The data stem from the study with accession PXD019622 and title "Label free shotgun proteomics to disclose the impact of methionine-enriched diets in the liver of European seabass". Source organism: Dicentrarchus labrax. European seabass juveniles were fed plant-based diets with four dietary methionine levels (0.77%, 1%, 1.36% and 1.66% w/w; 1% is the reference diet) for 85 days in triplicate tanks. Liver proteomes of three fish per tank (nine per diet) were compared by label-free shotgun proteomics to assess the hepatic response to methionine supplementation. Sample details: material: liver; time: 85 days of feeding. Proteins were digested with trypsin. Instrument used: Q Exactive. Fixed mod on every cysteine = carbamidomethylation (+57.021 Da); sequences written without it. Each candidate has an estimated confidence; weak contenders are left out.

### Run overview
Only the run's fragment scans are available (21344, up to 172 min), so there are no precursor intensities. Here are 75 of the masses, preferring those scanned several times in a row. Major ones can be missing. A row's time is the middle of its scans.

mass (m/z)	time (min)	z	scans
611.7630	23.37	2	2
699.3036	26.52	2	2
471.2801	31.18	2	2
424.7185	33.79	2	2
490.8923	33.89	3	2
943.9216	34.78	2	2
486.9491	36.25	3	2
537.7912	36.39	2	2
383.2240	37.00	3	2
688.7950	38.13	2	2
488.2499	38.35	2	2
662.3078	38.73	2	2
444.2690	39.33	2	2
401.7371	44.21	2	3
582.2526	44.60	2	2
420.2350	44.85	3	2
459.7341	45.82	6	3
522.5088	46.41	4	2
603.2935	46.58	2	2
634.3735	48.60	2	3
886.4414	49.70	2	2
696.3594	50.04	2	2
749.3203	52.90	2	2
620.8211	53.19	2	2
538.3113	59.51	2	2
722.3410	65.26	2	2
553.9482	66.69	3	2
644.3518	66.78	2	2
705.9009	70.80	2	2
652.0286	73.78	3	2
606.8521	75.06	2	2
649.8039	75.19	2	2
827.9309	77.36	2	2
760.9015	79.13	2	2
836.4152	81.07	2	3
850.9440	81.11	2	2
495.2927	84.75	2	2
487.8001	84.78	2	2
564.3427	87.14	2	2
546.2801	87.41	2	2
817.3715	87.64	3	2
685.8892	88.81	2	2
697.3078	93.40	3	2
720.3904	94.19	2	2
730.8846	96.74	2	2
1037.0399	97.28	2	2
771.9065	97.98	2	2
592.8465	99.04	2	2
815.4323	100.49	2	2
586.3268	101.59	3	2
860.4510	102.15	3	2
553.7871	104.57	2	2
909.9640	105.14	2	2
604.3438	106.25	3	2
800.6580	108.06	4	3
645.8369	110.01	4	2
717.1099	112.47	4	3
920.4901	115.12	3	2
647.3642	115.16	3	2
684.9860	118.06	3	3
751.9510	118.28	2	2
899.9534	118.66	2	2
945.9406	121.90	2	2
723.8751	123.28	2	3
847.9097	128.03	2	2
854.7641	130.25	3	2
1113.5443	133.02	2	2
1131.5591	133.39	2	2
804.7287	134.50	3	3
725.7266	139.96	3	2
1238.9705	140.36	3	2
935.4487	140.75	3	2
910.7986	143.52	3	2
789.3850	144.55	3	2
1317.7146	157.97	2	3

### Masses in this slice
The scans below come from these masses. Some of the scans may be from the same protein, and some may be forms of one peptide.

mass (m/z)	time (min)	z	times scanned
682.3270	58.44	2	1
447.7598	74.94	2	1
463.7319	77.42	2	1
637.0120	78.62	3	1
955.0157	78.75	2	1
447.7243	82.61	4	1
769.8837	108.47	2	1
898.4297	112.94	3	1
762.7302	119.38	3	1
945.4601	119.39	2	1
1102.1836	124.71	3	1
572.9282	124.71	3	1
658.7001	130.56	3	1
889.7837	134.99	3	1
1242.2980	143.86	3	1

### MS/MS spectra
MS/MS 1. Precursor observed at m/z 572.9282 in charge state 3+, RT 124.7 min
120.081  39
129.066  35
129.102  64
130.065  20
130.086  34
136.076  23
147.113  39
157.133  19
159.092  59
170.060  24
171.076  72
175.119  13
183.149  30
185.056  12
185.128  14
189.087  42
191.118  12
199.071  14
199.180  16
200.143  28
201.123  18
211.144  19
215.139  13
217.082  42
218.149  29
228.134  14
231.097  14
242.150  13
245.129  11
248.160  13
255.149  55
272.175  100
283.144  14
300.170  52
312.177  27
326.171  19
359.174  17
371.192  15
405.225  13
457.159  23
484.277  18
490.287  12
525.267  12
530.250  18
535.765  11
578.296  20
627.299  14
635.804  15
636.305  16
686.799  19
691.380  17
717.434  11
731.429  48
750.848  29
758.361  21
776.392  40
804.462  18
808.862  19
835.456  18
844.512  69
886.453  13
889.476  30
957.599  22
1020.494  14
Peak annotations: no assignments
Interpretation: no confident match

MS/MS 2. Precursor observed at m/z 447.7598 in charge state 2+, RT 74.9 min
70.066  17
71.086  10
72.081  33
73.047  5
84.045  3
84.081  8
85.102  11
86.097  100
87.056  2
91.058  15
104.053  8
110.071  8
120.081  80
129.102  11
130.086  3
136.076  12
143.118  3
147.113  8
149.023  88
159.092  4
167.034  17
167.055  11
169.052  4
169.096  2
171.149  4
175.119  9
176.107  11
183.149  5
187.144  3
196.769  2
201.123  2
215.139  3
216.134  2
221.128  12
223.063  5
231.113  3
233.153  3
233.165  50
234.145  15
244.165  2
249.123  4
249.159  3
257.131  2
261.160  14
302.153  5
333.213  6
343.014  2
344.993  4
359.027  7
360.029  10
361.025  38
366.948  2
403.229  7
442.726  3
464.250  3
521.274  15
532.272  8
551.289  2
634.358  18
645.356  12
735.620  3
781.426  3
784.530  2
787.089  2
Peak annotations: 147.113 (y1 +K) | 234.145 (y2 +S) | 333.213 (y3 +V) | 464.250 (y4 +M) | 521.274 (y5 +G) | 634.358 (y6 +I) | 781.426 (y7 +F) | 261.160 (b2 +LF) | 129.102 (y1-H2O) | 130.086 (y1-NH3) | 216.134 (y2-H2O) | 233.165 (a2) | 302.153 (int(IGM)) | 72.081 (Imm-V) | 84.081 (Imm-K-NH3) | 86.097 (Imm-L/I) | 104.053 (Imm-M) | 120.081 (Imm-F)
Interpretation: LFIGMVSK
Reliability: very strong
Protein: Cugbp, Elav-like family member 2 (A0A8C4IR78)

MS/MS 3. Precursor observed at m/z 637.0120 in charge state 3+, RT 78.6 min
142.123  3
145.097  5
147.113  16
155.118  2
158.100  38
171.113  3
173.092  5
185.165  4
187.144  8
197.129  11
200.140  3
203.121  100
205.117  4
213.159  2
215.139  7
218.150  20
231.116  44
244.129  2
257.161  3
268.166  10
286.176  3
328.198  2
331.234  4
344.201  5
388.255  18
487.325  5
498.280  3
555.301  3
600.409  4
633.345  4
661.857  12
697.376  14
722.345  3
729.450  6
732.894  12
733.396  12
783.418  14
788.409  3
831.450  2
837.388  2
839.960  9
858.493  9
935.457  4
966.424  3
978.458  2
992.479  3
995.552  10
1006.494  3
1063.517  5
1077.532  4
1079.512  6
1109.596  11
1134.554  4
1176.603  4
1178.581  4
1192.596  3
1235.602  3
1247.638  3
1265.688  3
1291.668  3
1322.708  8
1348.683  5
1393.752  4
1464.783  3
Peak annotations: 147.113 (y1 +K) | 218.150 (y2 +A) | 331.234 (y3 +L) | 388.255 (y4 +G) | 487.325 (y5 +V) | 600.409 (y6 +L) | 729.450 (y7 +E) | 858.493 (y8 +E) | 995.552 (y9 +H) | 498.280 (y9++) | 1109.596 (y10 +N) | 555.301 (y10++) | 1265.688 (y12 +GV) | 633.345 (y12++) | 1322.708 (y13 +G) | 661.857 (y13++) | 1393.752 (y14 +A) | 697.376 (y14++) | 1464.783 (y15 +A) | 732.894 (y15++) | 783.418 (y16++ +T) | 839.960 (y17++ +L) | 231.116 (b2 +MV) | 344.201 (b3 +L) | 200.140 (y2-H2O) | 831.450 (y17-NH3++) | 203.121 (a2) | 145.097 (int(TA-CO)) | 171.113 (int(GL)) | 173.092 (int(TA)) | 185.165 (int(VL-CO)) | 187.144 (int(LT-CO)) | 197.129 (int(LT-H2O)) | 213.159 (int(VL)) | 215.139 (int(LT)) | 244.129 (int(TAA)) | 268.166 (int(LTA-H2O)) | 286.176 (int(LTA)) | 733.396 (y15++ M+1)
Interpretation: MVLTAAGGVNHEELVGLAK
Reliability: very strong
Protein: Mitochondrial-processing peptidase subunit beta (QCR1, E6ZFV8)

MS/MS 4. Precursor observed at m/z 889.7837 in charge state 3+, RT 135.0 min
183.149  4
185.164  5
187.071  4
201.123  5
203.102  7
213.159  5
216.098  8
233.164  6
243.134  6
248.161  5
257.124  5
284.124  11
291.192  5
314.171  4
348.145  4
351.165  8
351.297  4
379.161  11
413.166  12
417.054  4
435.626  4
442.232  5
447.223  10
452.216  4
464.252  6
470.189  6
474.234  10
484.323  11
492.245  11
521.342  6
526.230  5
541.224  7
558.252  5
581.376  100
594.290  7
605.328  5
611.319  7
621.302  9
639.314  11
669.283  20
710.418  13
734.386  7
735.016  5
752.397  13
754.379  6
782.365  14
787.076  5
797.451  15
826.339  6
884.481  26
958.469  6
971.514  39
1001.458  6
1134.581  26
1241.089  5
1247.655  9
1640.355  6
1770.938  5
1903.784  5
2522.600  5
Peak annotations: 484.323 (y4) | 581.376 (y5 +P) | 291.192 (y5++) | 710.418 (y6 +E) | 797.451 (y7 +S) | 884.481 (y8 +S) | 971.514 (y9 +S) | 1134.581 (y10 +Y) | 1247.655 (y11 +L) | 958.469 (y18++) | 216.098 (b3 +SGA) | 379.161 (b4 +Y) | 492.245 (b5 +L) | 639.314 (b6 +F) | 752.397 (b7 +L) | 474.234 (b5-H2O) | 621.302 (b6-H2O) | 734.386 (b7-H2O) | 351.165 (a4) | 464.252 (a5) | 611.319 (a6) | 185.164 (int(LV-CO)) | 187.071 (int(GE)) | 213.159 (int(LV)) | 257.124 (int(GAQ)) | 284.124 (int(PGE)) | 413.166 (int(PGEE)) | 470.189 (int(PGEEG)) | 541.224 (int(PGEEGA))
Interpretation: SGAYLFLPGEEGAQLYSSSEPPLVR
Reliability: very strong
Protein: Alpha-mannosidase (man2a1, A0A8P4K163)

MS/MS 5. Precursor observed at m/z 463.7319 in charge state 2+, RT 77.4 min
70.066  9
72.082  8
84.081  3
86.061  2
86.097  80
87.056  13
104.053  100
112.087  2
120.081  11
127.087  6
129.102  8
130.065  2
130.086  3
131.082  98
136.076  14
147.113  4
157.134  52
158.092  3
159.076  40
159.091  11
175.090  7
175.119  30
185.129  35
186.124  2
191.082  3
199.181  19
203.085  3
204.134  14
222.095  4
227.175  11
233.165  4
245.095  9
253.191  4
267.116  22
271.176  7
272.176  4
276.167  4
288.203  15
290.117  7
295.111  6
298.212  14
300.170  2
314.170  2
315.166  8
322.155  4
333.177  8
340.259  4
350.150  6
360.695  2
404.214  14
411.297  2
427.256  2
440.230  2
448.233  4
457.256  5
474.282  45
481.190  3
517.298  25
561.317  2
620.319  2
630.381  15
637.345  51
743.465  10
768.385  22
Peak annotations: 175.119 (y1 +R) | 288.203 (y2 +L) | 474.282 (y3 +W) | 637.345 (y4 +Y) | 768.385 (y5 +M) | 159.076 (b2 +SA) | 290.117 (b3 +M) | 158.092 (y1-NH3) | 271.176 (y2-NH3) | 457.256 (y3-NH3) | 620.319 (y4-NH3) | 131.082 (a2) | 175.090 (int(AM-CO)) | 203.085 (int(AM)) | 267.116 (int(MY-CO)) | 272.176 (int(WL-CO)) | 295.111 (int(MY)) | 300.170 (int(WL)) | 322.155 (int(YW-CO)) | 350.150 (int(YW)) | 481.190 (int(MYW)) | 86.097 (Imm-L/I) | 104.053 (Imm-M) | 112.087 (Imm-R-NH3) | 136.076 (Imm-Y) | 159.091 (Imm-W)
Interpretation: SAMYWLR
Reliability: very strong
Protein: Mitochondrial-processing peptidase subunit beta (QCR1, E6ZFV8)
Probably co-isolated: ALLILAEGK [z=2] - 147.113 (y1) | 185.129 (b2) | 204.134 (y2) | 298.212 (b3) | 333.177 (y3) | 404.214 (y4) | 411.297 (b4) | 517.298 (y5) | 630.381 (y6) | 743.465 (y7)

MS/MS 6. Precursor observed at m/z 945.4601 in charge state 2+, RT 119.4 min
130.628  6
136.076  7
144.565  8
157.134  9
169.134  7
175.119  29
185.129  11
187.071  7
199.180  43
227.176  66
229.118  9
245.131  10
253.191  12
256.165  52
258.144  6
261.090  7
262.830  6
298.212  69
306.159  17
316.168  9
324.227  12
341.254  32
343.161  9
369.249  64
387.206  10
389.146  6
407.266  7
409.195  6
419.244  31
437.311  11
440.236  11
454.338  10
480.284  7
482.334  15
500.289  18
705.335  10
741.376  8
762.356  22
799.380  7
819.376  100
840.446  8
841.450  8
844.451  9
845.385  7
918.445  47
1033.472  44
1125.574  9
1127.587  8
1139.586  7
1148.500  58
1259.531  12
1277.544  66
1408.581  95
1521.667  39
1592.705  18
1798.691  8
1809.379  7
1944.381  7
Peak annotations: 175.119 (y1 +R) | 306.159 (y2 +M) | 419.244 (y3 +L) | 705.335 (y6 +GND) | 762.356 (y7 +G) | 819.376 (y8 +G) | 918.445 (y9 +V) | 1033.472 (y10 +D) | 1148.500 (y11 +D) | 1277.544 (y12 +E) | 1408.581 (y13 +M) | 1521.667 (y14 +L) | 1592.705 (y15 +A) | 227.176 (b2 +LL) | 298.212 (b3 +A) | 369.249 (b4 +A) | 482.334 (b5 +L) | 1259.531 (y12-H2O) | 199.180 (a2) | 341.254 (a4) | 454.338 (a5) | 157.134 (int(LA-CO)) | 185.129 (int(LA)) | 229.118 (int(DL)) | 245.131 (int(LM)) | 256.165 (int(LAA)) | 261.090 (int(ME)) | 316.168 (int(ALM)) | 343.161 (int(NDL)) | 387.206 (int(AALM))
Interpretation: LLAALMEDDVGGGNDLMR
Reliability: very strong
Protein: Talin 2a (tln2a, A0A8C4IQ23)

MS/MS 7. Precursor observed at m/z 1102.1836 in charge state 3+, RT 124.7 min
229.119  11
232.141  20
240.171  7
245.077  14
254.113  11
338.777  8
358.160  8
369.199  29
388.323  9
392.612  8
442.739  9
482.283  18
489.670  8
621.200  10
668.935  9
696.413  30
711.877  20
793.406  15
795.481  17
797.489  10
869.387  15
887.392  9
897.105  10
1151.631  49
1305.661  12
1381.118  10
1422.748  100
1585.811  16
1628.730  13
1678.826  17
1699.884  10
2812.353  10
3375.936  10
Peak annotations: 232.141 (y2 +GR) | 369.199 (y3 +H) | 482.283 (y4 +L) | 696.413 (y6 +TL) | 795.481 (y7 +V) | 1151.631 (y10 +PMQ) | 1422.748 (y13 +PSS) | 711.877 (y13++) | 1585.811 (y14 +Y) | 793.406 (y14++) | 887.392 (b8) | 869.387 (b8-H2O) | 229.119 (int(LD)) | 245.077 (int(DE)) | 358.160 (int(LDE))
Interpretation: ATLDEEDLVDSTSDDIYPSSPMQVTLLHGR
Reliability: strong
Protein: Endothelin-converting enzyme 1 (ECE1, E6ZEV2)

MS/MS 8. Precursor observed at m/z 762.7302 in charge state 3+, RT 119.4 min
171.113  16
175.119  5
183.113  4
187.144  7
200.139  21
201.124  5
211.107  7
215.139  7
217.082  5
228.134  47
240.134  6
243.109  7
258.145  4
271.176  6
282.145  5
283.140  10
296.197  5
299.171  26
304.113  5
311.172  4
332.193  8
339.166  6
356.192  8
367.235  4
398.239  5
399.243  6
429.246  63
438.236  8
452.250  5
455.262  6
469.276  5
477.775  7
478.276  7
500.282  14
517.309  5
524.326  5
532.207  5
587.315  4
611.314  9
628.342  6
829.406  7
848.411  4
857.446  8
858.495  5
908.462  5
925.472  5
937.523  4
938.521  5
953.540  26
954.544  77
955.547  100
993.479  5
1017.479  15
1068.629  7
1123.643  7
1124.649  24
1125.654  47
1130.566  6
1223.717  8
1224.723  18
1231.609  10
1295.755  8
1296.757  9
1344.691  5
Peak annotations: 332.193 (y3 +GQK) | 429.246 (y4 +P) | 500.282 (y5 +A) | 628.342 (y6 +Q) | 857.446 (y8 +TQ) | 1017.479 (y9 +C) | 1130.566 (y10 +L) | 1231.609 (y11 +T) | 1344.691 (y12 +I) | 171.113 (b2 +AV) | 829.406 (b8) | 258.145 (y2-NH3) | 611.314 (y6-NH3) | 283.140 (int(PGQ)) | 304.113 (int(TDS)) | 356.192 (int(INQ)) | 469.276 (int(INQL))
Interpretation: AVTDSINQLITLCTQQAPGQK
Reliability: very strong
Protein: Talin 2a (tln2a, A0A8C4IQ23)

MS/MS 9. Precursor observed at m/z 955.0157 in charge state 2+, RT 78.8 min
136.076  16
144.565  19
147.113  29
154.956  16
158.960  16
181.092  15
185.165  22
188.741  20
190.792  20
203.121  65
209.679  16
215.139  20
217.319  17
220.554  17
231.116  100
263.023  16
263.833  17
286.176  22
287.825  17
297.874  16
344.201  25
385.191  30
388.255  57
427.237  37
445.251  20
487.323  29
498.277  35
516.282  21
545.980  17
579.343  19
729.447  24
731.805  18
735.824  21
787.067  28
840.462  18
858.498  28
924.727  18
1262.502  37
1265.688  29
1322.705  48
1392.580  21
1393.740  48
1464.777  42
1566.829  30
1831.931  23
The same neutral mass as scan 3, in a different charge state and at about the same time. Recurring here: that scan's y5, y7, y8, y9++, y12, y13, y14 and y15.
Peak annotations: 147.113 (y1 +K) | 388.255 (y4 +GLA) | 487.323 (y5 +V) | 729.447 (y7 +EL) | 858.498 (y8 +E) | 498.277 (y9++ +H) | 1265.688 (y12 +GVN) | 1322.705 (y13 +G) | 1393.740 (y14 +A) | 1464.777 (y15 +A) | 231.116 (b2 +MV) | 344.201 (b3 +L) | 445.251 (b4 +T) | 516.282 (b5 +A) | 427.237 (b4-H2O) | 203.121 (a2) | 215.139 (int(LT)) | 286.176 (int(LTA))
Interpretation: MVLTAAGGVNHEELVGLAK
Reliability: very strong
Protein: Mitochondrial-processing peptidase subunit beta (QCR1, E6ZFV8)

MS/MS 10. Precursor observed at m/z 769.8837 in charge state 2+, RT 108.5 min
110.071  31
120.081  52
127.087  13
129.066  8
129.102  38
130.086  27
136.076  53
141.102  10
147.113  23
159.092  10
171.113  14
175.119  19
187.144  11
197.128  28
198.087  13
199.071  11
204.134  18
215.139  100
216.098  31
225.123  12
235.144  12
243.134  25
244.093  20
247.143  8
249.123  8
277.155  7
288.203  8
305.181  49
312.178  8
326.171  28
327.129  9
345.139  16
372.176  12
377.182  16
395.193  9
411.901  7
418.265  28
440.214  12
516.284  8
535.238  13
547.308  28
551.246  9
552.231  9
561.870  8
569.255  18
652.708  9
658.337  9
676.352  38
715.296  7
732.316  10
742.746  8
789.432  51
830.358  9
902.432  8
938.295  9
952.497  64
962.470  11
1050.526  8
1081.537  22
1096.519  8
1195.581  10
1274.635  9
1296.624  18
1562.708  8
Peak annotations: 147.113 (y1 +K) | 204.134 (y2 +G) | 305.181 (y3 +T) | 418.265 (y4 +L) | 547.308 (y5 +E) | 676.352 (y6 +E) | 789.432 (y7 +L) | 952.497 (y8 +Y) | 1081.537 (y9 +E) | 1195.581 (y10 +N) | 1296.624 (y11 +T) | 243.134 (b2 +EL) | 129.102 (y1-H2O) | 130.086 (y1-NH3) | 658.337 (y6-H2O) | 225.123 (b2-H2O) | 326.171 (b3-H2O) | 440.214 (b4-H2O) | 569.255 (b5-H2O) | 732.316 (b6-H2O) | 215.139 (a2) | 198.087 (int(TN-H2O)) | 216.098 (int(TN)) | 244.093 (int(NE)) | 277.155 (int(YL)) | 327.129 (int(TNE-H2O)) | 345.139 (int(TNE)) | 372.176 (int(LEE)) | 535.238 (int(EYLE)) | 136.076 (Imm-Y)
Interpretation: ELTNEYLEELTGK
Reliability: very strong
Protein: RNA helicase (dhx58, A0A8C4NUI7)

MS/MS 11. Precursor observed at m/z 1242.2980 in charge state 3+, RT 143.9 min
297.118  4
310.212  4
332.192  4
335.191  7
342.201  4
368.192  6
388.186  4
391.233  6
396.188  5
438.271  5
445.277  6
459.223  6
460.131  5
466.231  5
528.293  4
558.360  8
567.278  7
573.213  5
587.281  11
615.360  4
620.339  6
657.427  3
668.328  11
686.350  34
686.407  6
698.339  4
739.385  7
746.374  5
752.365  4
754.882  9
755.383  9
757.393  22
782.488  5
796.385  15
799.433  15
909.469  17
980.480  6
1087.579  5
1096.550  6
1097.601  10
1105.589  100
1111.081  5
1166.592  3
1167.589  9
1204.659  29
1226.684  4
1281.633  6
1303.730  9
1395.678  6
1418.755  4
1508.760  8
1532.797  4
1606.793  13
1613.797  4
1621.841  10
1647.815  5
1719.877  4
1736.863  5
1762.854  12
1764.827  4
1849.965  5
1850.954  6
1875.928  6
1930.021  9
Peak annotations: 335.191 (y3 +STK) | 466.231 (y4 +M) | 567.278 (y5 +T) | 668.328 (y6 +T) | 796.385 (y7 +Q) | 909.469 (y8 +I) | 1105.589 (y10 +PV) | 1204.659 (y11 +V) | 1303.730 (y12 +V) | 1418.755 (y13 +D) | 1532.797 (y14 +N) | 1647.815 (y15 +D) | 1762.854 (y16 +D) | 1875.928 (y17 +L) | 528.293 (b5) | 757.393 (b7 +TQ) | 1096.550 (b10 +PNQ) | 1167.589 (b11 +A) | 1281.633 (b12 +N) | 1395.678 (b13 +N) | 698.339 (b13++) | 1508.760 (b14 +L) | 754.882 (b14++) | 1621.841 (b15 +L) | 1736.863 (b16 +D) | 1849.965 (b17 +L) | 1087.579 (y10-H2O) | 739.385 (b7-H2O) | 746.374 (b14-NH3++) | 310.212 (int(PVI)) | 342.201 (int(LLD)) | 391.233 (int(PPPV)) | 438.271 (int(PVIQ)) | 460.131 (int(DDND)) | 620.339 (int(PPPVTQ)) | 755.383 (b14++ M+1) | 1850.954 (b17 M+1)
Interpretation: HPPPVTQPNQANNLLDLLDDNDVVPVIQTTMSTK
Reliability: very strong
Protein: AP-1 complex subunit gamma (ap1g1, A0A8C4HCM4)

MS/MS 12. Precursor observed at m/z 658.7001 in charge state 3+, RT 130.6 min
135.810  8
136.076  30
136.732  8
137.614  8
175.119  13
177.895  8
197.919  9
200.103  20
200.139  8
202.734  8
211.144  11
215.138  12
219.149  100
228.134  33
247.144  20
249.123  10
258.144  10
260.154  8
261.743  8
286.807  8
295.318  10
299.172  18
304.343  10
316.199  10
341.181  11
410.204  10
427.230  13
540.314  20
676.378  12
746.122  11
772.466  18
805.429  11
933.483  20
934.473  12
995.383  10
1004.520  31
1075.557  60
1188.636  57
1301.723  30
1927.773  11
Peak annotations: 676.378 (y5) | 805.429 (y6 +E) | 933.483 (y7 +Q) | 1004.520 (y8 +A) | 1075.557 (y9 +A) | 1188.636 (y10 +I) | 1301.723 (y11 +I) | 247.144 (b2 +FV) | 200.139 (y3-NH3++) | 219.149 (a2) | 200.103 (int(AQ)) | 228.134 (int(GGI)) | 299.172 (int(GGIA))
Interpretation: FVGGIAQIIAAQEEMLRK
Reliability: strong
Protein: Talin 2a (tln2a, A0A8C4IQ23)

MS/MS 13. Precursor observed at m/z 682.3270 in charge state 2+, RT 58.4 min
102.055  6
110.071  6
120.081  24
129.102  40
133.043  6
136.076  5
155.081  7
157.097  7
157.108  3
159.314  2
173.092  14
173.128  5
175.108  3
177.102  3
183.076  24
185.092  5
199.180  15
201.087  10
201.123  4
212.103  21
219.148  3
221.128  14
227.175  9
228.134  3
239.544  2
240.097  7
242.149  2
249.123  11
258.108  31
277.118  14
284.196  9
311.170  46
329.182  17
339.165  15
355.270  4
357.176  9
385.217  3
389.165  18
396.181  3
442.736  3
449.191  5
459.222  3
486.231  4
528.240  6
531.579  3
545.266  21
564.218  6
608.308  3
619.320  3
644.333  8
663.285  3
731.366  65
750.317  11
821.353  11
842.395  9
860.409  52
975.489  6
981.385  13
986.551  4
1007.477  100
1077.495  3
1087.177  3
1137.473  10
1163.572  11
Peak annotations: 389.165 (y4) | 545.266 (y5 +R) | 644.333 (y6 +V) | 731.366 (y7 +S) | 860.409 (y8 +E) | 1007.477 (y9 +F) | 1163.572 (y11 +GV) | 201.087 (b2 +EA) | 258.108 (b3 +G) | 357.176 (b4 +V) | 975.489 (b9) | 528.240 (y5-NH3) | 842.395 (y8-H2O) | 183.076 (b2-H2O) | 240.097 (b3-H2O) | 339.165 (b4-H2O) | 486.231 (b5-H2O) | 102.055 (a1) | 173.092 (a2) | 329.182 (a4) | 129.102 (int(GV-CO)) | 157.097 (int(GV)) | 185.092 (int(PS)) | 228.134 (int(AGV)) | 249.123 (int(FE-CO)) | 277.118 (int(FE)) | 120.081 (Imm-F)
Interpretation: EAGVFESVRPSGE
Reliability: very strong
Protein: Cytochrome c oxidase subunit 6C (LOC127372514, A0A8P4GF47)

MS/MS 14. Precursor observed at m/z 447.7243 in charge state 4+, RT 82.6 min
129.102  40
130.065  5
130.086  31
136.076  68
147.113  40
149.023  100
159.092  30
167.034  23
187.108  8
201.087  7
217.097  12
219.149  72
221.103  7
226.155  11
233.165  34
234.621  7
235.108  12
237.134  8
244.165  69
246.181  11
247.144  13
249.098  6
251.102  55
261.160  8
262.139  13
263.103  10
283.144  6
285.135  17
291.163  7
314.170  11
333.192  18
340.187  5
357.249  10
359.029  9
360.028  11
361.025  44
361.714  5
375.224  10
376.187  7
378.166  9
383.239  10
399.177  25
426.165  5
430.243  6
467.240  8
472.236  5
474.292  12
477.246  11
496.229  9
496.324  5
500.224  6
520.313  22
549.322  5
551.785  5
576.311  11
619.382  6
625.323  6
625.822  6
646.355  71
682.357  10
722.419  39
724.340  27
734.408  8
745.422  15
Peak annotations: 147.113 (y1 +K) | 246.181 (y2 +V) | 383.239 (y3 +H) | 496.324 (y4 +L) | 722.419 (y6 +PE) | 361.714 (y6++) | 430.243 (y7++ +H) | 551.785 (y9++ +DQ) | 625.323 (y10++ +F) | 261.160 (b2 +LF) | 376.187 (b3 +D) | 129.102 (y1-H2O) | 130.086 (y1-NH3) | 233.165 (a2) | 340.187 (int(PEL)) | 426.165 (int(FDY)) | 477.246 (int(HPEL)) | 576.311 (int(PELHV)) | 136.076 (Imm-Y) | 625.822 (y10++ M+1)
Interpretation: LFDYFDQHPELHVK
Reliability: very strong
Protein: Alpha-mannosidase (man2a1, A0A8P4K163)

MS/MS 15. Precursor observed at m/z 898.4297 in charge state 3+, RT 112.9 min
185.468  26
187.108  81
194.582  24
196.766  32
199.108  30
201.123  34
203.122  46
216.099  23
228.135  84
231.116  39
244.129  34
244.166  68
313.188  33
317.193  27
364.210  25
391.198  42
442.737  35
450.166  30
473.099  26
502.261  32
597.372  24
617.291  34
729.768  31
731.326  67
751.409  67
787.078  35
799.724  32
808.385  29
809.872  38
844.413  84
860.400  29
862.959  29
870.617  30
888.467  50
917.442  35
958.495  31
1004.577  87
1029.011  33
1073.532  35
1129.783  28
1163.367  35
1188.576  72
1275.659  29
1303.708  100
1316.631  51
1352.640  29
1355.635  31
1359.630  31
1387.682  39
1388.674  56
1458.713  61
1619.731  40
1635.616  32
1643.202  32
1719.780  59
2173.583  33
Peak annotations: 317.193 (y3 +AAR) | 751.409 (y7) | 888.467 (y8 +H) | 1188.576 (y11 +GNE) | 1316.631 (y12 +Q) | 1387.682 (y13 +A) | 1458.713 (y14 +A) | 809.872 (y15++ +C) | 1719.780 (y16 +T) | 860.400 (y16++) | 187.108 (b2 +SV) | 244.129 (b3 +G) | 1359.630 (b14-H2O) | 313.188 (int(AQL)) | 1388.674 (y13 M+1)
Interpretation: SVGSSMAQLLTCAAQGNEHYTGIAAR
Reliability: strong
Protein: Talin 2a (tln2a, A0A8C4IQ23)

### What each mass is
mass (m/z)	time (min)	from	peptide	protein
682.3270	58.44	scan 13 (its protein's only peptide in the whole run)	EAGVFESVRPSGE	Cytochrome c oxidase subunit 6C (A0A8P4GF47) (rests on one peptide)
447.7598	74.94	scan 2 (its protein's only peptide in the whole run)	LFIGMVSK	Cugbp, Elav-like family member 2 (A0A8C4IR78) (rests on one peptide)
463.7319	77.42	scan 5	SAMYWLR	QCR1
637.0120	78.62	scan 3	MVLTAAGGVNHEELVGLAK	QCR1
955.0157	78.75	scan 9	MVLTAAGGVNHEELVGLAK	QCR1
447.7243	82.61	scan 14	LFDYFDQHPELHVK	man2a1
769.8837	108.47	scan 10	ELTNEYLEELTGK	dhx58
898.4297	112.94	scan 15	SVGSSMAQLLTCAAQGNEHYTGIAAR	tln2a
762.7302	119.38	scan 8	AVTDSINQLITLCTQQAPGQK	tln2a
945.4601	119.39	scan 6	LLAALMEDDVGGGNDLMR	tln2a
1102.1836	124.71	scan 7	ATLDEEDLVDSTSDDIYPSSPMQVTLLHGR	ECE1
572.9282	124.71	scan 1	unlabelled	-
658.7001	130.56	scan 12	FVGGIAQIIAAQEEMLRK	tln2a
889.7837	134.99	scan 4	SGAYLFLPGEEGAQLYSSSEPPLVR	man2a1
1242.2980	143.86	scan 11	HPPPVTQPNQANNLLDLLDDNDVVPVIQTTMSTK	ap1g1

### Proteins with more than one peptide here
- Scans 3, 5 and 9: 2 peptides of Mitochondrial-processing peptidase subunit beta (QCR1, E6ZFV8). These scans cover residues 227-245 and 471-477 of its 478 residues.
- Scans 4 and 14: 2 peptides of Alpha-mannosidase (man2a1, A0A8P4K163). These scans cover residues 436-449 and 803-827 of its 1149 residues.
- Scans 6, 8, 12 and 15: 4 peptides of Talin 2a (tln2a, A0A8C4IQ23). These scans cover residues 616-633, 1119-1144, 1363-1383 and 2514-2531 of its 2562 residues.